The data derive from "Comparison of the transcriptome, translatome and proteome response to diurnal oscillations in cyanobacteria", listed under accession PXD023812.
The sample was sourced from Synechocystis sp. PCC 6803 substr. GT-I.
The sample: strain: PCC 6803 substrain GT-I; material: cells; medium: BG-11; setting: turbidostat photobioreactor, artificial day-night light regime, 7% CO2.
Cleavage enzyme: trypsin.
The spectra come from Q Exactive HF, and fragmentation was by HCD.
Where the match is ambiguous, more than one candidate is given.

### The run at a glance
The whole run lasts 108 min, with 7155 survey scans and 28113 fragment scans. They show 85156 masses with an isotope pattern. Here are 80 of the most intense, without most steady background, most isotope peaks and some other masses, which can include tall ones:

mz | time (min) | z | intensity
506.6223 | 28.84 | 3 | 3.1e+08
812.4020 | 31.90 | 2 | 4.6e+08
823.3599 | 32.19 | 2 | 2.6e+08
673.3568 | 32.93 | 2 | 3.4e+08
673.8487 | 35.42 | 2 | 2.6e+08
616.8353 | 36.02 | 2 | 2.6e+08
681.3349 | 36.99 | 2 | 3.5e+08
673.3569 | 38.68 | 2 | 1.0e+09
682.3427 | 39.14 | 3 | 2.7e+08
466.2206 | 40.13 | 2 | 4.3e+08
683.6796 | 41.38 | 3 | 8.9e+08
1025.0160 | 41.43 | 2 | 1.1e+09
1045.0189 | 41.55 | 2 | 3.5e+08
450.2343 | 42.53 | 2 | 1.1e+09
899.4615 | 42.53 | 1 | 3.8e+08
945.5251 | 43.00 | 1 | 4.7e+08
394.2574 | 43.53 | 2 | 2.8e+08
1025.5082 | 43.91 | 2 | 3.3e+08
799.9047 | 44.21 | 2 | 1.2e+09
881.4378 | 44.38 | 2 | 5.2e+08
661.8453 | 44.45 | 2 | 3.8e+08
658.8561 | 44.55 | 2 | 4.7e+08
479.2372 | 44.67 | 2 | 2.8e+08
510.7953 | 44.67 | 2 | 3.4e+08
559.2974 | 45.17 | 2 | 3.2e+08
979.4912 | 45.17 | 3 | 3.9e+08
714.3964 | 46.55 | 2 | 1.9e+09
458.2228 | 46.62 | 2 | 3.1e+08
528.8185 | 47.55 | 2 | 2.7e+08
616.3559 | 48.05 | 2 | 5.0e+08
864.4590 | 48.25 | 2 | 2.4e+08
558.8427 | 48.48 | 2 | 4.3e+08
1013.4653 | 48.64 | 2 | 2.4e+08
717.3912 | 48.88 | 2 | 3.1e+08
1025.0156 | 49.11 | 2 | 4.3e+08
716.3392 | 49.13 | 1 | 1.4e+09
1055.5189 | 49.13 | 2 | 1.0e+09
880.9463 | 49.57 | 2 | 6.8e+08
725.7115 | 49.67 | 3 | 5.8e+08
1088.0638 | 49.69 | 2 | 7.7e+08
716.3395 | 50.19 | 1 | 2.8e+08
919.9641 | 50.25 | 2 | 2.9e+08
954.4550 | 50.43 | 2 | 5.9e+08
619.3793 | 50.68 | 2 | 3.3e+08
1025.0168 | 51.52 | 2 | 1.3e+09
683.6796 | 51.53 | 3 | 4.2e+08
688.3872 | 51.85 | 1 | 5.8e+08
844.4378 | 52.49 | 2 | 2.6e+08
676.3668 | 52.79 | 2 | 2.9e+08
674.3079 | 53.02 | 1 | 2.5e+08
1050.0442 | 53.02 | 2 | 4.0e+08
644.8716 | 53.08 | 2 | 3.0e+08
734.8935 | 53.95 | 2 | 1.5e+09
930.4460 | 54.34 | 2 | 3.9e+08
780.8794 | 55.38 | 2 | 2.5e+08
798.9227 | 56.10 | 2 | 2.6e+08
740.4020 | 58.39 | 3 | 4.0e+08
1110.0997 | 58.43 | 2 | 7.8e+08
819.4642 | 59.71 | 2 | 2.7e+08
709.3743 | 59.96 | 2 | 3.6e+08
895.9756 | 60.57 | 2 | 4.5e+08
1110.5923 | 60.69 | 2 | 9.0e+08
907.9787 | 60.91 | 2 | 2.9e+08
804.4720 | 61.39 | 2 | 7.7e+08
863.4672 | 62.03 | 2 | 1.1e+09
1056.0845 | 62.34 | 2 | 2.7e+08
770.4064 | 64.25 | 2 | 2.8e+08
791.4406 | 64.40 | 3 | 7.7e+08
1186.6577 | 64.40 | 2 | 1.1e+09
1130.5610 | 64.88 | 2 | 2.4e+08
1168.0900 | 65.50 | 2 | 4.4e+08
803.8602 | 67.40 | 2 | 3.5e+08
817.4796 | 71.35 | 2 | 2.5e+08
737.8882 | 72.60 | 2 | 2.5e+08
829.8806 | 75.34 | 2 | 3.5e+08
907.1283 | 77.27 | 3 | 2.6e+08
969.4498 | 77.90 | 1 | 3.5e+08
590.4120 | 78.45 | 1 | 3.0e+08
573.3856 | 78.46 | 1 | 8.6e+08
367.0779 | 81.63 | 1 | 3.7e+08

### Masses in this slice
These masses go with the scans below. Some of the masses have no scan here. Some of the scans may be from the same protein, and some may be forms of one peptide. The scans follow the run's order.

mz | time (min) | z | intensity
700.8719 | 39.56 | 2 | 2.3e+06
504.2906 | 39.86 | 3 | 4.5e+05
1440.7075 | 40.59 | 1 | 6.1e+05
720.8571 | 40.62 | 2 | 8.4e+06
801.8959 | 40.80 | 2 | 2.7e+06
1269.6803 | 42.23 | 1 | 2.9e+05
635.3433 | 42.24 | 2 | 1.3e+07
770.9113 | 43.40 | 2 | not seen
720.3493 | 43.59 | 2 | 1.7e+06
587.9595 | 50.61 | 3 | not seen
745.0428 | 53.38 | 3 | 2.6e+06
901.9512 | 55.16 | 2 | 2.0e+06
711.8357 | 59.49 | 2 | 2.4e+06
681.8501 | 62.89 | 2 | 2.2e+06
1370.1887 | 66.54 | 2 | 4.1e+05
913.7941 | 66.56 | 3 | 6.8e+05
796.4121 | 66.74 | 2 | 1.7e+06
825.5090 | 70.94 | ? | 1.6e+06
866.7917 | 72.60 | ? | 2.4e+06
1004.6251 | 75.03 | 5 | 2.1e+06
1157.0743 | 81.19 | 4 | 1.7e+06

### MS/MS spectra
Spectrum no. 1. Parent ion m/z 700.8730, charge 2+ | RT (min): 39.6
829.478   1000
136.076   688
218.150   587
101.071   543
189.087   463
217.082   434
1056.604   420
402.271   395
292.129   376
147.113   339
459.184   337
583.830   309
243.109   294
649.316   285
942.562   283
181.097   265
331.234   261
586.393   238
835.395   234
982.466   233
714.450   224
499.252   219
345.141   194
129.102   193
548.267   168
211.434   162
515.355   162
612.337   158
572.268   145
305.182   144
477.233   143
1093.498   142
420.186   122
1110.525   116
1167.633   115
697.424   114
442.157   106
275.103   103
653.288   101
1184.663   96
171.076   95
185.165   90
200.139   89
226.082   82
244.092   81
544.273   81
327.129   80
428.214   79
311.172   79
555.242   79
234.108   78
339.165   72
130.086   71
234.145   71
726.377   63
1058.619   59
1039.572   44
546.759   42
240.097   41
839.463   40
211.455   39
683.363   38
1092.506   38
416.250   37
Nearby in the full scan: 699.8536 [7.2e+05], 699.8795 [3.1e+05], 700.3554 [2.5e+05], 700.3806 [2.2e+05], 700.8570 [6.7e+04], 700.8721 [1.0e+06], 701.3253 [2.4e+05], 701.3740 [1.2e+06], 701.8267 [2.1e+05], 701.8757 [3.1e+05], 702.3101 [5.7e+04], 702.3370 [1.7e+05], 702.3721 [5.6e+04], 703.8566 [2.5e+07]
Annotated peaks: 147.113: y1 +K, 218.150: y2 +A, 331.234: y3 +I, 402.271: y4 +A, 515.355: y5 +L, 586.393: y6 +A, 714.450: y7 +Q, 829.478: y8 +D, 942.562: y9 +I, 1056.604: y10 +N, 1184.663: y11 +Q, 217.082: b2 +SE, 345.141: b3 +Q, 459.184: b4 +N, 572.268: b5 +I, 129.102: y1-H2O, 130.086: y1-NH3, 200.139: y2-H2O, 697.424: y7-NH3, 1039.572: y10-NH3, 1167.633: y11-NH3, 583.830: y11-H2O++, 327.129: b3-H2O, 442.157: b4-NH3, 555.242: b5-NH3, 189.087: a2, 544.273: a5, 243.109: int. QN, 244.092: int. DQ, 428.214: int. IDQA, 101.071: Imm-Q
Best hit: SEQNIDQALAIAK (confidence 0.99)
Protein: Histidinol dehydrogenase (hisD, P73058)

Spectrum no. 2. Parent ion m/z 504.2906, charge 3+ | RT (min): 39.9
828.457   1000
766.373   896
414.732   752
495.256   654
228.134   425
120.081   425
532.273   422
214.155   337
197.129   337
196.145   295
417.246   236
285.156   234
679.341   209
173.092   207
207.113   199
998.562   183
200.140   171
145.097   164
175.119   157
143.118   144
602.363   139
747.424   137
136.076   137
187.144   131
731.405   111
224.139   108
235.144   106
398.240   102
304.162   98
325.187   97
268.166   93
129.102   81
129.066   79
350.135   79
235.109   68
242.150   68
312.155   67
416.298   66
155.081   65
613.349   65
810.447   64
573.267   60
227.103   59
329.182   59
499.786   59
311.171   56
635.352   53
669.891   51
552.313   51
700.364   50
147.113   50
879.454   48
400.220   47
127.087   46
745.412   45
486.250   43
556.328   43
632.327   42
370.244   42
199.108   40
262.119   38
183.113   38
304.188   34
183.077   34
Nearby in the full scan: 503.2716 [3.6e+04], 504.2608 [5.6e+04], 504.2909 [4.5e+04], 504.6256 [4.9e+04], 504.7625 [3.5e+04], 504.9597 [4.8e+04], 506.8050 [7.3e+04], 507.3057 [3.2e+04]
Annotated peaks: 147.113: y1 +K, 416.298: y3 +RI, 602.363: y5 +AD, 731.405: y6 +E, 828.457: y7 +P, 414.732: y7++, 998.562: y9 +GI, 499.786: y9++, 556.328: y10++ +I, 613.349: y11++ +N, 669.891: y12++ +I, 173.092: b2 +AT, 400.220: b4 +IN, 129.102: y1-H2O, 200.140: y3-NH3++, 810.447: y7-H2O, 155.081: b2-H2O, 268.166: b3-H2O, 552.313: b6-H2O, 145.097: a2, 285.156: int. NIG, 311.171: int. TIN-H2O, 329.182: int. TIN, 398.240: int. INIG
Best hit: ATINIGIPEADRIK (confidence 0.99)
Protein: Protein MrgA (mrgA, P73321)

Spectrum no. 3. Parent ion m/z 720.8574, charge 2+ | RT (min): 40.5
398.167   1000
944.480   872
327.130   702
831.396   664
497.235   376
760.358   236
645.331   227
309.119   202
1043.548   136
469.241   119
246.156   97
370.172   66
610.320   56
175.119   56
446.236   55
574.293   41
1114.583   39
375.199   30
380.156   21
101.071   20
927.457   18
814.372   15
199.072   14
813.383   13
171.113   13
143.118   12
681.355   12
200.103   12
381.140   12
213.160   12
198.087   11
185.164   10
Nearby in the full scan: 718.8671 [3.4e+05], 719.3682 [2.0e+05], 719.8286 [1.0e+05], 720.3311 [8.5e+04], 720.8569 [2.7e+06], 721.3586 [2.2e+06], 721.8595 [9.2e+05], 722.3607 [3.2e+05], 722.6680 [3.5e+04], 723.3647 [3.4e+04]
Annotated peaks: 175.119: y1 +R, 246.156: y2 +A, 375.199: y3 +E, 446.236: y4 +A, 574.293: y5 +Q, 645.331: y6 +A, 760.358: y7 +D, 831.396: y8 +A, 944.480: y9 +I, 1043.548: y10 +V, 1114.583: y11 +A, 199.072: b2 +(pyro)-QS, 327.130: b3 +Q, 398.167: b4 +A, 497.235: b5 +V, 610.320: b6 +I, 681.355: b7 +A, 813.383: y8-H2O, 814.372: y8-NH3, 927.457: y9-NH3, 309.119: b3-H2O, 380.156: b4-H2O, 381.140: b4-NH3, 370.172: a4, 469.241: a5, 143.118: int. AV-CO, 171.113: int. AV, 185.164: int. VI-CO, 200.103: int. QA, 213.160: int. VI, 101.071: Imm-Q
Best hit: (pyro)-QSQAVIADAQAEAR (confidence 0.99)
Protein: ATP synthase subunit b' (atpF2, P27183)

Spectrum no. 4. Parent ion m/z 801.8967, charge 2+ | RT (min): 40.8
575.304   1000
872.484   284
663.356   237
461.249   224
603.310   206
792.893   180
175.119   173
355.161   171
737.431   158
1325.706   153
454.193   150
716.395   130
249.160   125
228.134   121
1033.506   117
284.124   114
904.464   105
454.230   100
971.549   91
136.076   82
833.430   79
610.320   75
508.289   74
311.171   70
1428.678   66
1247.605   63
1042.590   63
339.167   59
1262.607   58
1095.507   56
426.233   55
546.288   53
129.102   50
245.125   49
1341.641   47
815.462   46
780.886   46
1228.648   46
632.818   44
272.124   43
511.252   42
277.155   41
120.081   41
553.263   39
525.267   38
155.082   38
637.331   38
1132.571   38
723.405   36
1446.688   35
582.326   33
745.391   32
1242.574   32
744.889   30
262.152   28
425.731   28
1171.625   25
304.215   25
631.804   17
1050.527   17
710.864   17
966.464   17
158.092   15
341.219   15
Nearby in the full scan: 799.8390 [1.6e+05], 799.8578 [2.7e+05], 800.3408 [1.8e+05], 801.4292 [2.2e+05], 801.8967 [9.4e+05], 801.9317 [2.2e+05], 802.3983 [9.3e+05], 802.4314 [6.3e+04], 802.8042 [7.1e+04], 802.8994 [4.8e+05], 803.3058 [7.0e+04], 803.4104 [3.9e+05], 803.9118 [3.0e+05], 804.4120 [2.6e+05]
Annotated peaks: 175.119: y1 +R, 262.152: y2 +S, 508.289: y4 +FV, 637.331: y5 +E, 425.731: y7++ +GR, 461.249: y8++ +A, 1050.527: y9 +E, 575.304: y10++ +V, 632.818: y11++ +D, 710.864: y13++ +GV, 339.167: b4, 454.193: b5 +D, 553.263: b6 +V, 966.464: b10, 1095.507: b11 +E, 1242.574: b12 +F, 1341.641: b13 +V, 1428.678: b14 +S, 158.092: y1-NH3, 245.125: y2-NH3, 833.430: y7-NH3, 904.464: y8-NH3, 1033.506: y9-NH3, 1132.571: y10-NH3, 1247.605: y11-NH3, 155.082: a2, 311.171: a4, 525.267: a6, 792.893: precursor-H2O++, 228.134: int. AGV, 272.124: int. GVD, 120.081: Imm-F
Best hit: (pyro)-QAGVDVEAGREFVSR (confidence 0.99)
Protein: Phosphoribosylformylglycinamidine cyclo-ligase (purM, Q55422)

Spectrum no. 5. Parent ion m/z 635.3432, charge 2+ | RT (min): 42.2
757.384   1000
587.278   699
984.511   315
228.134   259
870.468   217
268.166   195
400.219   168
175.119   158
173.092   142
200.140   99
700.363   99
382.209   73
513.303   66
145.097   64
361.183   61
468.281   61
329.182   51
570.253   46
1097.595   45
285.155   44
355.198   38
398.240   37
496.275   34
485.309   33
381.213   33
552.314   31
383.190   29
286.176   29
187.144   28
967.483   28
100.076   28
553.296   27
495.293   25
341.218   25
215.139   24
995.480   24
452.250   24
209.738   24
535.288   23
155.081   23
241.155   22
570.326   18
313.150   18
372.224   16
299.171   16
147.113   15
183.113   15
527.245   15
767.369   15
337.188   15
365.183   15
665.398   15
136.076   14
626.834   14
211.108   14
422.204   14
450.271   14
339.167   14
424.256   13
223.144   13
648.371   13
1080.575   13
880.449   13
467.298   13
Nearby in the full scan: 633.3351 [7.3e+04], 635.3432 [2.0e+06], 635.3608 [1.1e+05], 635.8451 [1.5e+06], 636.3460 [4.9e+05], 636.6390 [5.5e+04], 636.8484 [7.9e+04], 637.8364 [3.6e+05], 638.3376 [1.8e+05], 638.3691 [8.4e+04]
Compared with scan 2, the neutral mass is about 241.18 Da lighter. Shared peaks include that scan's b2 and b4. Shifted by that mass: scan 2's y3 to 175.119 (y1 here), y5 to 361.183 (y3 here), y7 to 587.278 (y5 here), y9 to 757.384 (y7 here).
Annotated peaks: 175.119: y1 +R, 361.183: y3 +AD, 587.278: y5 +PE, 700.363: y6 +I, 757.384: y7 +G, 870.468: y8 +I, 984.511: y9 +N, 1097.595: y10 +I, 173.092: b2 +AT, 286.176: b3 +I, 400.219: b4 +N, 513.303: b5 +I, 570.326: b6 +G, 570.253: y5-NH3, 967.483: y9-NH3, 1080.575: y10-NH3, 155.081: b2-H2O, 268.166: b3-H2O, 382.209: b4-H2O, 383.190: b4-NH3, 495.293: b5-H2O, 496.275: b5-NH3, 552.314: b6-H2O, 553.296: b6-NH3, 665.398: b7-H2O, 145.097: a2, 372.224: a4, 485.309: a5, 626.834: precursor-NH3++, 187.144: int. TI-CO, 200.140: int. IN-CO, 215.139: int. TI, 228.134: int. IN, 285.155: int. NIG, 329.182: int. TIN, 341.218: int. INI, 398.240: int. INIG
Best hit: ATINIGIPEADR (confidence 0.99)
Protein: Protein MrgA (mrgA, P73321)

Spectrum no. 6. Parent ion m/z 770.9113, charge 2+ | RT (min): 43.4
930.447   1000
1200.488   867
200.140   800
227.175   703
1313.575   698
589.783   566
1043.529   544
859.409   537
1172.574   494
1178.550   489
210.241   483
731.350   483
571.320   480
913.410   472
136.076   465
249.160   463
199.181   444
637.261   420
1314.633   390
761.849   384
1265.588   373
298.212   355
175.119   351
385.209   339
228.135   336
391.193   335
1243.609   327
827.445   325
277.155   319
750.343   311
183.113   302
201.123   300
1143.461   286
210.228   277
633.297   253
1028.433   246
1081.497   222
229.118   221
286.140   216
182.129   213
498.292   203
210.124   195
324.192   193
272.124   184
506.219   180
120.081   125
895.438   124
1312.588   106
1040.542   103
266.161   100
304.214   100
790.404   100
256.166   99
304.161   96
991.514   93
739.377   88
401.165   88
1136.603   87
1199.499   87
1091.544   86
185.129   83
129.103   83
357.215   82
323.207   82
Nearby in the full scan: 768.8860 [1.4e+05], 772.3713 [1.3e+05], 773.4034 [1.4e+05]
Annotated peaks: 175.119: y1 +R, 304.161: y2 +E, 571.320: y5 +PGL, 731.350: y6 +C(cam), 859.409: y7 +Q, 930.447: y8 +A, 1043.529: y9 +L, 1172.574: y10 +E, 1243.609: y11 +A, 227.175: b2 +IL, 298.212: b3 +A, 498.292: b5 +AE, 199.181: a2, 256.166: int. LAA, 272.124: int. AAE, 385.209: int. LAAE
Best hit: ILAAELAQC(cam)PGLER (confidence 0.99)
Protein: Slr0254 protein (slr0254, P72718)

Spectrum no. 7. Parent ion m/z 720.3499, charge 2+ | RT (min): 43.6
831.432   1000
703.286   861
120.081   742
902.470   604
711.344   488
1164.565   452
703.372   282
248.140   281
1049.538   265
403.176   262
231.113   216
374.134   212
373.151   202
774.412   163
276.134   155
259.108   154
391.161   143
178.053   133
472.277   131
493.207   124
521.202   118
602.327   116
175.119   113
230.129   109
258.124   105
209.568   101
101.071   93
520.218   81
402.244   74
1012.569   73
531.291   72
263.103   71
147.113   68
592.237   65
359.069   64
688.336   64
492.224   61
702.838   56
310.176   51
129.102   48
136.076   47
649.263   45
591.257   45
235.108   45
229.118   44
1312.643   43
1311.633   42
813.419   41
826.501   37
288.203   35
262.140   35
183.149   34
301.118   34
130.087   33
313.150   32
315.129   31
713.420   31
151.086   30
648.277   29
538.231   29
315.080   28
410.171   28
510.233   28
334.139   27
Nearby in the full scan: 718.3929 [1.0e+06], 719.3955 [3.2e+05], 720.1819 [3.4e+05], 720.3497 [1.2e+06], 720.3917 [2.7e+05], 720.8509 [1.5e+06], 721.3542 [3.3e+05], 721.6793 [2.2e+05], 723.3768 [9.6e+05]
Annotated peaks: 175.119: y1 +R, 288.203: y2 +L, 402.244: y3 +N, 531.291: y4 +E, 602.327: y5 +A, 703.372: y6 +T, 774.412: y7 +A, 831.432: y8 +G, 902.470: y9 +A, 1049.538: y10 +F, 1164.565: y11 +D, 1311.633: y12 +F, 276.134: b2 +QF, 391.161: b3 +D, 538.231: b4 +F, 813.419: y8-H2O, 258.124: b2-H2O, 259.108: b2-NH3, 373.151: b3-H2O, 374.134: b3-NH3, 520.218: b4-H2O, 521.202: b4-NH3, 591.257: b5-H2O, 592.237: b5-NH3, 648.277: b6-H2O, 649.263: b6-NH3, 101.071: a1, 248.140: a2, 510.233: a4, 711.344: precursor-H2O++, 235.108: int. FD-CO, 263.103: int. FD, 315.129: int. AEN, 334.139: int. DFA, 410.171: int. FDF, 120.081: Imm-F, 1312.643: y12 isotope
Best hit: QFDFAGATAENLR (confidence 0.99)
Protein: Histidinol dehydrogenase (hisD, P73058)

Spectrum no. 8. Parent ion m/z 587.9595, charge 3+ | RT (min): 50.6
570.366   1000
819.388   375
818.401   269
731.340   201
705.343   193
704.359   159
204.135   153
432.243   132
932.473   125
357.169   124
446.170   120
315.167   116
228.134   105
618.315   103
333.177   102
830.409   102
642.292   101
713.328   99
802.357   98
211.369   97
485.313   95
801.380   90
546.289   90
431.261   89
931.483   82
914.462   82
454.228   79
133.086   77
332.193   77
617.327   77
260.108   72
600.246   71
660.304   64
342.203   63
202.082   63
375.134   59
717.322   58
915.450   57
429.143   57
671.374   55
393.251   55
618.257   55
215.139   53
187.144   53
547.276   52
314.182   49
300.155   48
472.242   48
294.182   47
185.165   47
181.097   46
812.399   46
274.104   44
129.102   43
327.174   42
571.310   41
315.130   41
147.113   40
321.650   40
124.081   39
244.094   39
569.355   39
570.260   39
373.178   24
Annotated peaks: 147.113: y1 +K, 204.135: y2 +G, 332.193: y3 +Q, 431.261: y4 +V, 546.289: y5 +D, 617.327: y6 +A, 704.359: y7 +S, 819.388: y8 +N(deam), 932.473: y9 +I, 260.108: b2 +MQ, 375.134: b3 +D, 446.170: b4 +A, 660.304: b6 +IT, 731.340: b7 +A, 830.409: b8 +V, 129.102: y1-H2O, 314.182: y3-H2O, 315.167: y3-NH3, 801.380: y8-H2O, 802.357: y8-NH3, 914.462: y9-H2O, 915.450: y9-NH3, 429.143: b4-NH3, 642.292: b6-H2O, 713.328: b7-H2O, 812.399: b8-H2O, 187.144: int. IT-CO, 215.139: int. IT, 228.134: int. VQ, 244.094: int. QD, 274.104: int. N(deam)SA, 300.155: int. DAI, 315.130: int. QDA
Best hit: MQDAITAVIN(deam)SADVQGK (confidence 0.95)
Protein: Allophycocyanin beta chain (apcB, Q01952)

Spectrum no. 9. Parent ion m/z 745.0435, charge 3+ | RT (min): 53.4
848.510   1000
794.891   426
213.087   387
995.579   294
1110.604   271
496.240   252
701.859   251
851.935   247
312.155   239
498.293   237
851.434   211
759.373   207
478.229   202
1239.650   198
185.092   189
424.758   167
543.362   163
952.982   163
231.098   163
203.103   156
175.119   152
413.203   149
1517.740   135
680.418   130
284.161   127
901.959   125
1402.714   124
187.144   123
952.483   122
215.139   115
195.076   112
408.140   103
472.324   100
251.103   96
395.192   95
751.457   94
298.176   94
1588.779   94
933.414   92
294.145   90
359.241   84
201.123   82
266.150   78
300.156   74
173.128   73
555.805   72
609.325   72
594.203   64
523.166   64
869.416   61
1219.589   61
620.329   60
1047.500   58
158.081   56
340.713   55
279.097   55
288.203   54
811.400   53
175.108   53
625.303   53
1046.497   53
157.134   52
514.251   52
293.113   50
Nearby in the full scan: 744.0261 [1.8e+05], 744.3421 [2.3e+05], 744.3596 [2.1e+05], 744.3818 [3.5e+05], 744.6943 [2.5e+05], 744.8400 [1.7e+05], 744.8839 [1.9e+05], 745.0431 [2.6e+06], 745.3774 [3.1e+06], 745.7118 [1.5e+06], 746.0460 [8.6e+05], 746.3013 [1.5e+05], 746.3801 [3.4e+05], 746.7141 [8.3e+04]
Annotated peaks: 175.119: y1 +R, 288.203: y2 +I, 359.241: y3 +A, 472.324: y4 +L, 543.362: y5 +A, 680.418: y6 +H, 340.713: y6++, 751.457: y7 +A, 848.510: y8 +P, 424.758: y8++, 995.579: y9 +F, 498.293: y9++, 1110.604: y10 +D, 555.805: y10++, 1239.650: y11 +E, 620.329: y11++, 1402.714: y12 +Y, 701.859: y12++, 1517.740: y13 +D, 759.373: y13++, 1588.779: y14 +A, 794.891: y14++, 851.434: y15++ +L, 901.959: y16++ +T, 952.483: y17++ +T, 231.098: b2 +ET, 213.087: b2-H2O, 312.155: b3-H2O, 413.203: b4-H2O, 514.251: b5-H2O, 203.103: a2, 173.128: int. TV-CO, 187.144: int. TL-CO, 201.123: int. TV, 215.139: int. TL, 251.103: int. DY-CO, 279.097: int. DY, 293.113: int. YE, 300.156: int. LAD, 408.140: int. DYE, 523.166: int. DYED, 851.935: y15++ isotope, 952.982: y17++ isotope
Best hit: ETVTTLADYEDFPAHALAIR (confidence 0.99)
Protein: Histidinol dehydrogenase (hisD, P73058)

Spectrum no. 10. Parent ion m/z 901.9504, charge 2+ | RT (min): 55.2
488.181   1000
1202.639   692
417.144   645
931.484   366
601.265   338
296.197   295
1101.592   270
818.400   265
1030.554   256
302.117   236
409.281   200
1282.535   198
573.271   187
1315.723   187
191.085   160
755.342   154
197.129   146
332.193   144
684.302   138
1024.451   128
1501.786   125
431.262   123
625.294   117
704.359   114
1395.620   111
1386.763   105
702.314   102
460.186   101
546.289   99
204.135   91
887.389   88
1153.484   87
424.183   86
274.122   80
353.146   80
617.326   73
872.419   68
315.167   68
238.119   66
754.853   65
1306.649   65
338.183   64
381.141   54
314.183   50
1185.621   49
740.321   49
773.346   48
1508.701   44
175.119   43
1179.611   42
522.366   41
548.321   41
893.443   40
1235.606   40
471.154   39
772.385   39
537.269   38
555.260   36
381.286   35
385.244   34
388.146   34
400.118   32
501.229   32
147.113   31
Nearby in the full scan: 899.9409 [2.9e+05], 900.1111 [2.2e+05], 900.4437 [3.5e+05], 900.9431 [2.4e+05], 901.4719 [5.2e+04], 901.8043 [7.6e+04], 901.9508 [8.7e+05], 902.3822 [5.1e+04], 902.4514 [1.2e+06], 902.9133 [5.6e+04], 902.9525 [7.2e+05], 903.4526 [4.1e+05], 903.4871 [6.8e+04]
Against scan 8, the neutral mass is about 41.03 Da heavier. Recurring here: that scan's y1, y2, y3, y4, y5, y6 and y7.
Annotated peaks: 147.113: y1 +K, 204.135: y2 +G, 332.193: y3 +Q, 431.262: y4 +V, 546.289: y5 +D, 617.326: y6 +A, 704.359: y7 +S, 818.400: y8 +N, 931.484: y9 +I, 1030.554: y10 +V, 1101.592: y11 +A, 1202.639: y12 +T, 1315.723: y13 +I, 1386.763: y14 +A, 1501.786: y15 +D, 302.117: b2 +(ac)-MQ, 417.144: b3 +D, 488.181: b4 +A, 601.265: b5 +I, 702.314: b6 +T, 773.346: b7 +A, 872.419: b8 +V, 314.183: y3-H2O, 315.167: y3-NH3, 1185.621: y12-NH3, 400.118: b3-NH3, 471.154: b4-NH3, 684.302: b6-H2O, 755.342: b7-H2O, 274.122: a2, 460.186: a4, 573.271: a5, 893.443: precursor-NH3++, 385.244: int. ITAV, 388.146: int. NSAD
Best hit: (ac)-MQDAITAVINSADVQGK (confidence 0.99)
Protein: Allophycocyanin beta chain (apcB, Q01952)

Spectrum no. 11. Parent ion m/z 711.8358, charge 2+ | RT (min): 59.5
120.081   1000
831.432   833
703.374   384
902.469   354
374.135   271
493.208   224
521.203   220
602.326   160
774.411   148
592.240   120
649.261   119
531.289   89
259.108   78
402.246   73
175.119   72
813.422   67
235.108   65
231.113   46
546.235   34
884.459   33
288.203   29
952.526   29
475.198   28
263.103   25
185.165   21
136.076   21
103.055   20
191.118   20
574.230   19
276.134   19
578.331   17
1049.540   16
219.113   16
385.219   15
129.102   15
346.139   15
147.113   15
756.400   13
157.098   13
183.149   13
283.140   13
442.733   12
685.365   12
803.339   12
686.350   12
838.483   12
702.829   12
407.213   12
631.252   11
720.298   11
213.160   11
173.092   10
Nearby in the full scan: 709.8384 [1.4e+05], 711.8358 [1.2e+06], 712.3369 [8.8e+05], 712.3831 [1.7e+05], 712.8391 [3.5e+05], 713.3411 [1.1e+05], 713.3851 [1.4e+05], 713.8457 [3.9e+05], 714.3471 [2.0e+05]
Relative to scan 7, this peptide measures about 17.03 Da lighter. Recurring here: scan 7's y3, y4, y5, y6, y7, y8, y9 and y10. Shifted by that mass: scan 7's b2 to 259.108, b3 to 374.135, b4 to 521.203.
Annotated peaks: 175.119: y1 +R, 288.203: y2 +L, 402.246: y3 +N, 531.289: y4 +E, 602.326: y5 +A, 703.374: y6 +T, 774.411: y7 +A, 831.432: y8 +G, 902.469: y9 +A, 1049.540: y10 +F, 259.108: b2 +(pyro)-QF, 374.135: b3 +D, 521.203: b4 +F, 592.240: b5 +A, 649.261: b6 +G, 720.298: b7 +A, 385.219: y3-NH3, 685.365: y6-H2O, 686.350: y6-NH3, 756.400: y7-H2O, 813.422: y8-H2O, 407.213: y8-H2O++, 884.459: y9-H2O, 442.733: y9-H2O++, 574.230: b5-H2O, 631.252: b6-H2O, 803.339: b8-H2O, 231.113: a2, 346.139: a3, 493.208: a4, 702.829: precursor-H2O++, 173.092: int. AT, 191.118: int. FA-CO, 219.113: int. FA, 235.108: int. FD-CO, 263.103: int. FD, 276.134: int. FAG, 120.081: Imm-F
Best hit: (pyro)-QFDFAGATAENLR (confidence 0.99)
Protein: Histidinol dehydrogenase (hisD, P73058)

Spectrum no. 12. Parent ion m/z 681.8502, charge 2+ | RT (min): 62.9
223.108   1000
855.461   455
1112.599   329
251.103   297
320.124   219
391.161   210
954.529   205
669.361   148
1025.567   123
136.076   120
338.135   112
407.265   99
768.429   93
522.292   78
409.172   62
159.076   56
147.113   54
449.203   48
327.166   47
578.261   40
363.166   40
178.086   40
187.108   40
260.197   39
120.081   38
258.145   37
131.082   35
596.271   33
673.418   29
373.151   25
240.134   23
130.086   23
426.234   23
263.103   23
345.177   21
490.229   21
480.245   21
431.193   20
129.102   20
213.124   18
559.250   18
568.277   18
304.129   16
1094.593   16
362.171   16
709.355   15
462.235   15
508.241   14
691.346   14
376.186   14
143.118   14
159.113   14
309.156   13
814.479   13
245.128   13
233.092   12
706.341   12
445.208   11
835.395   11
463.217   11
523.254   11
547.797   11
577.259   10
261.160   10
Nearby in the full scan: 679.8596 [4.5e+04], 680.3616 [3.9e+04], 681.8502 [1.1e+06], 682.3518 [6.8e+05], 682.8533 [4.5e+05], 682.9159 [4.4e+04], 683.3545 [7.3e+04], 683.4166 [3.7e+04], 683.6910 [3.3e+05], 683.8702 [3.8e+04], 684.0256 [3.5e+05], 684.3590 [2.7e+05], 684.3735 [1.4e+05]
Annotated peaks: 147.113: y1 +K, 260.197: y2 +L, 407.265: y3 +F, 522.292: y4 +D, 669.361: y5 +F, 768.429: y6 +V, 855.461: y7 +S, 954.529: y8 +V, 1025.567: y9 +A, 1112.599: y10 +S, 251.103: b2 +SY, 338.135: b3 +S, 409.172: b4 +A, 508.241: b5 +V, 129.102: y1-H2O, 130.086: y1-NH3, 1094.593: y10-H2O, 547.797: y10-H2O++, 233.092: b2-H2O, 320.124: b3-H2O, 391.161: b4-H2O, 490.229: b5-H2O, 577.259: b6-H2O, 223.108: a2, 480.245: a5, 131.082: int. SA-CO, 159.076: int. SA, 159.113: int. VS-CO, 187.108: int. VS, 240.134: int. SAV-H2O, 258.145: int. SAV, 261.160: int. FL, 263.103: int. FD, 345.177: int. SAVS, 362.171: int. VFD, 376.186: int. DFL, 449.203: int. SVFD, 523.254: int. FDFL, 120.081: Imm-F, 136.076: Imm-Y
Best hit: SYSAVSVFDFLK (confidence 0.99)
Protein: Histidinol dehydrogenase (hisD, P73058)

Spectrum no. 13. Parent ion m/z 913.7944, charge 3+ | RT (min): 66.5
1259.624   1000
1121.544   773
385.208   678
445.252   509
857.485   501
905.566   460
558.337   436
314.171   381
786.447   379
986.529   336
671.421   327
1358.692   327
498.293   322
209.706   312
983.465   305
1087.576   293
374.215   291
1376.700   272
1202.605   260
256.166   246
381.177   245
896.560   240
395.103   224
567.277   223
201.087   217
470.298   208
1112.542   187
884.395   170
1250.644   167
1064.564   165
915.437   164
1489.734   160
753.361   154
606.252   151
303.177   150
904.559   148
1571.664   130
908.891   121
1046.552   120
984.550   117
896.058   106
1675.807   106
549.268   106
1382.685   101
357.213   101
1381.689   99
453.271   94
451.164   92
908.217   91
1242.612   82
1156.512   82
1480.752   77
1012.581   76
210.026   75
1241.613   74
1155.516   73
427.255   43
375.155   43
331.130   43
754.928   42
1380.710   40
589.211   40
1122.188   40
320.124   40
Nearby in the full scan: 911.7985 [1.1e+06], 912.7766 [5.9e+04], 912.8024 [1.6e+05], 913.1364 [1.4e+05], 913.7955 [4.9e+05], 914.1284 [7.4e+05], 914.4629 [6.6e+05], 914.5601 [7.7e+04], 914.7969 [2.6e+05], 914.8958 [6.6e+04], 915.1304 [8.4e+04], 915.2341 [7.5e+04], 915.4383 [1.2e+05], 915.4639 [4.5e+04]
Annotated peaks: 303.177: y2 +QR, 374.215: y3 +A, 445.252: y4 +A, 558.337: y5 +L, 671.421: y6 +I, 786.447: y7 +D, 857.485: y8 +A, 986.529: y9 +E, 1087.576: y10 +T, 1202.605: y11 +D, 1259.624: y12 +G, 1358.692: y13 +V, 1489.734: y14 +M, 1675.807: y15 +W, 1121.544: y21++, 1242.612: y23++ +EL, 256.166: b3 +ALA, 385.208: b4 +E, 498.293: b5 +L, 1064.564: b11, 1250.644: b12 +W, 1381.689: b13 +M, 1480.752: b14 +V, 1241.613: y12-H2O, 1112.542: y21-H2O++, 1046.552: b11-H2O, 357.213: a4, 470.298: a5, 201.087: int. AE, 314.171: int. LAE, 381.177: int. PPAD, 427.255: int. LAEL, 567.277: int. PPADSV, 1382.685: b13 isotope
Best hit: ALAELPPADSVWMVGDTEADILAAQR (confidence 0.99)
Protein: Slr0586 protein (slr0586, P74722)

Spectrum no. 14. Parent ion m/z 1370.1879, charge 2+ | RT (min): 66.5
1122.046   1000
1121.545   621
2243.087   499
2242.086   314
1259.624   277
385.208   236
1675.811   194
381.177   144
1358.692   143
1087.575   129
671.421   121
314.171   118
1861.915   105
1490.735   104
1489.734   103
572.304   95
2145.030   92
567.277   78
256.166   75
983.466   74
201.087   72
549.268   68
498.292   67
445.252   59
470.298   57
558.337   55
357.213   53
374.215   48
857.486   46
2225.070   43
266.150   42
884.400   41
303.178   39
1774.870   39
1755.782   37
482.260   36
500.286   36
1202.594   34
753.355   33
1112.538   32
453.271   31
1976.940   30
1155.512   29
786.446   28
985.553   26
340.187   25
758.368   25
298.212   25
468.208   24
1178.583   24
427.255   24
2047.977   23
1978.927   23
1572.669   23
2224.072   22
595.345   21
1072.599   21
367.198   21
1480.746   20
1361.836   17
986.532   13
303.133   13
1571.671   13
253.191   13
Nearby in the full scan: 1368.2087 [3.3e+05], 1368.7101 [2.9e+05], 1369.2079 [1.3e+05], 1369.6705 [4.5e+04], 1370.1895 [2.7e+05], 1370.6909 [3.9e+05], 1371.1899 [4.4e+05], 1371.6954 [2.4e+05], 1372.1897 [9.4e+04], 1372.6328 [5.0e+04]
Same neutral mass as scan 13, at another charge and at about the same time. The peaks in common include that scan's y9, y10, y11, y12, y13, y14, y15 and y21++.
Annotated peaks: 303.178: y2 +QR, 374.215: y3 +A, 445.252: y4 +A, 558.337: y5 +L, 671.421: y6 +I, 786.446: y7 +D, 857.486: y8 +A, 986.532: y9 +E, 1087.575: y10 +T, 1202.594: y11 +D, 1259.624: y12 +G, 1358.692: y13 +V, 1489.734: y14 +M, 1675.811: y15 +W, 1774.870: y16 +V, 1861.915: y17 +S, 1976.940: y18 +D, 2047.977: y19 +A, 2145.030: y20 +P, 2242.086: y21 +P, 1121.545: y21++, 256.166: b3 +ALA, 385.208: b4 +E, 498.292: b5 +L, 595.345: b6 +P, 1480.746: b14, 2224.072: y21-H2O, 2225.070: y21-NH3, 1112.538: y21-H2O++, 367.198: b4-H2O, 357.213: a4, 470.298: a5, 201.087: int. AE, 266.150: int. PPA, 298.212: int. ILA, 314.171: int. LAE, 340.187: int. ELP, 381.177: int. PPAD, 427.255: int. LAEL, 468.208: int. PPADS, 567.277: int. PPADSV, 1122.046: y21++ isotope, 1490.735: y14 isotope, 2243.087: y21 isotope
Best hit: ALAELPPADSVWMVGDTEADILAAQR (confidence 0.99)
Protein: Slr0586 protein (slr0586, P74722)

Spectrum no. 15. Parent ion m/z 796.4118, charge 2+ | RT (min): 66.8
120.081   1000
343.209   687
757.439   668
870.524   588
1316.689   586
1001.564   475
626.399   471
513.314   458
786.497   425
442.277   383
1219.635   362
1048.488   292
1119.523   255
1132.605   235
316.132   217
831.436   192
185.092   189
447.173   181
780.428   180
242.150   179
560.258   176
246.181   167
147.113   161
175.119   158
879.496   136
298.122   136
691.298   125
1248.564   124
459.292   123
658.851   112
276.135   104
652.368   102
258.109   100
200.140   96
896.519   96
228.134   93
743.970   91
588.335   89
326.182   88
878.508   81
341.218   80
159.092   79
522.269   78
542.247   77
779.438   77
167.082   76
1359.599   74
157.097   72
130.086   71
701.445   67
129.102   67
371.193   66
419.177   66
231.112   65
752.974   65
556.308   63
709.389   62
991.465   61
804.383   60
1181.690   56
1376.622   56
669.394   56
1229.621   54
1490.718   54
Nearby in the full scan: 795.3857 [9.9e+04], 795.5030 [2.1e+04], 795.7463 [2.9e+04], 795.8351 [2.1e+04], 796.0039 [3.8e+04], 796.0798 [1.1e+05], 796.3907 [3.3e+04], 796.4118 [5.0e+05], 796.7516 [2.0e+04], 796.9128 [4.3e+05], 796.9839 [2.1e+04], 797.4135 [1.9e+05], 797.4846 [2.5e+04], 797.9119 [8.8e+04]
Annotated peaks: 175.119: y1 +R, 343.209: y3 +PA, 442.277: y4 +V, 513.314: y5 +A, 626.399: y6 +L, 757.439: y7 +M, 870.524: y8 +L, 1001.564: y9 +M, 1132.605: y10 +M, 1219.635: y11 +S, 1316.689: y12 +P, 658.851: y12++, 276.135: b3 +GAF, 326.182: y3-NH3, 157.097: int. PS-CO, 167.082: int. PS-H2O, 185.092: int. PS, 298.122: int. PSM-H2O, 316.132: int. PSM, 447.173: int. PSMM, 560.258: int. PSMML, 691.298: int. PSMMLM, 120.081: Imm-F
Best hit: GAFPSMMLMLAVPAR (confidence 0.99)
Protein: Histidinol dehydrogenase (hisD, P73058)
Probable second peptide in the scan: QVLTNLGAVLQEAGC(cam)GWENVVK (3+, m/z 795.75): 147.113: y1, 228.134: b2, 246.181: y2, 341.218: b3, 459.292: y4, 556.308: b5, 588.335: y5, 669.394: b6, 831.436: y7, 896.519: b9, 991.465: y8, 1048.488: y9, 1119.523: y10, 1248.564: y11, 1376.622: y12

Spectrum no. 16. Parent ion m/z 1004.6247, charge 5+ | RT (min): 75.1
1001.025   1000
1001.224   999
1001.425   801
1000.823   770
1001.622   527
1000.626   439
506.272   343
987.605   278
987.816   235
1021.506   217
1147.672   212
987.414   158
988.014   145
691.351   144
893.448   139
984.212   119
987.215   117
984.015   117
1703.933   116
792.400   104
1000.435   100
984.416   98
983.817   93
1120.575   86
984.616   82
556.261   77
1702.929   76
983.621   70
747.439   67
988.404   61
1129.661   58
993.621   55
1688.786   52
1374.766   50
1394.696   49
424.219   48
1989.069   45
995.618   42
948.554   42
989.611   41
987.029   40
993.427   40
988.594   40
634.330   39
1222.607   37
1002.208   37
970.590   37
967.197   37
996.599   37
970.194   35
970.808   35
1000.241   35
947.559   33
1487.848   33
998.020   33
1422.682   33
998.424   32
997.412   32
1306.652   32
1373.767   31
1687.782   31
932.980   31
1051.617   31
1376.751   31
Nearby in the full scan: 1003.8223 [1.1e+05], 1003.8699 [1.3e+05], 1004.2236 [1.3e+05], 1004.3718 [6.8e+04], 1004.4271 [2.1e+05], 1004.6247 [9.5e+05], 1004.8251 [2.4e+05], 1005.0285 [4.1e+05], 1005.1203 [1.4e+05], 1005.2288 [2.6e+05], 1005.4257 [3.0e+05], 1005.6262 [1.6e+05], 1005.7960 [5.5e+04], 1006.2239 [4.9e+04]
Annotated peaks: none
Best hit: not identified

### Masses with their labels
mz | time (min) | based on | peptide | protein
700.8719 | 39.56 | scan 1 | SEQNIDQALAIAK | hisD
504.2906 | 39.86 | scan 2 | ATINIGIPEADRIK | mrgA
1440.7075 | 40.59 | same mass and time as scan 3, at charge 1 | (pyro)-QSQAVIADAQAEAR | atpF2
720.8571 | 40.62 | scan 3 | (pyro)-QSQAVIADAQAEAR | atpF2
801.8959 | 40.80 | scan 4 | (pyro)-QAGVDVEAGREFVSR | purM
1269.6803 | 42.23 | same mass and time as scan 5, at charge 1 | ATINIGIPEADR | mrgA
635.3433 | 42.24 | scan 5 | ATINIGIPEADR | mrgA
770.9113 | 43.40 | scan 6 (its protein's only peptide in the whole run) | ILAAELAQC(cam)PGLER | Slr0254 protein (P72718) (rests on one peptide)
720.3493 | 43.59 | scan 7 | QFDFAGATAENLR | hisD
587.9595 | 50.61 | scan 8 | MQDAITAVIN(deam)SADVQGK | apcB
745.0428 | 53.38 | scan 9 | ETVTTLADYEDFPAHALAIR | hisD
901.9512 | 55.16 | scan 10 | (ac)-MQDAITAVINSADVQGK | apcB
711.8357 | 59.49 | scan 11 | (pyro)-QFDFAGATAENLR | hisD
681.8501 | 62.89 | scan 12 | SYSAVSVFDFLK | hisD
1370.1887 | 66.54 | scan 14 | ALAELPPADSVWMVGDTEADILAAQR | Slr0586 protein (P74722)
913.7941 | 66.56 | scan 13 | ALAELPPADSVWMVGDTEADILAAQR | Slr0586 protein (P74722)
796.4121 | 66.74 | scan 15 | GAFPSMMLMLAVPAR | hisD
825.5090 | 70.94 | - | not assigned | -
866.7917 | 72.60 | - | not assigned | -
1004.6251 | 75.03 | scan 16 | not assigned | -
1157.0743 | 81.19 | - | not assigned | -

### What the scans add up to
- Scans 1, 7, 9, 11, 12 and 15: 5 peptides of Histidinol dehydrogenase (hisD, P73058). These scans cover residues 22-34, 54-66, 136-150, 381-392 and 409-428 of its 434 residues.
- Scans 2 and 5: 2 peptides of Protein MrgA (mrgA, P73321). These scans cover residues 2-15 of its 156 residues.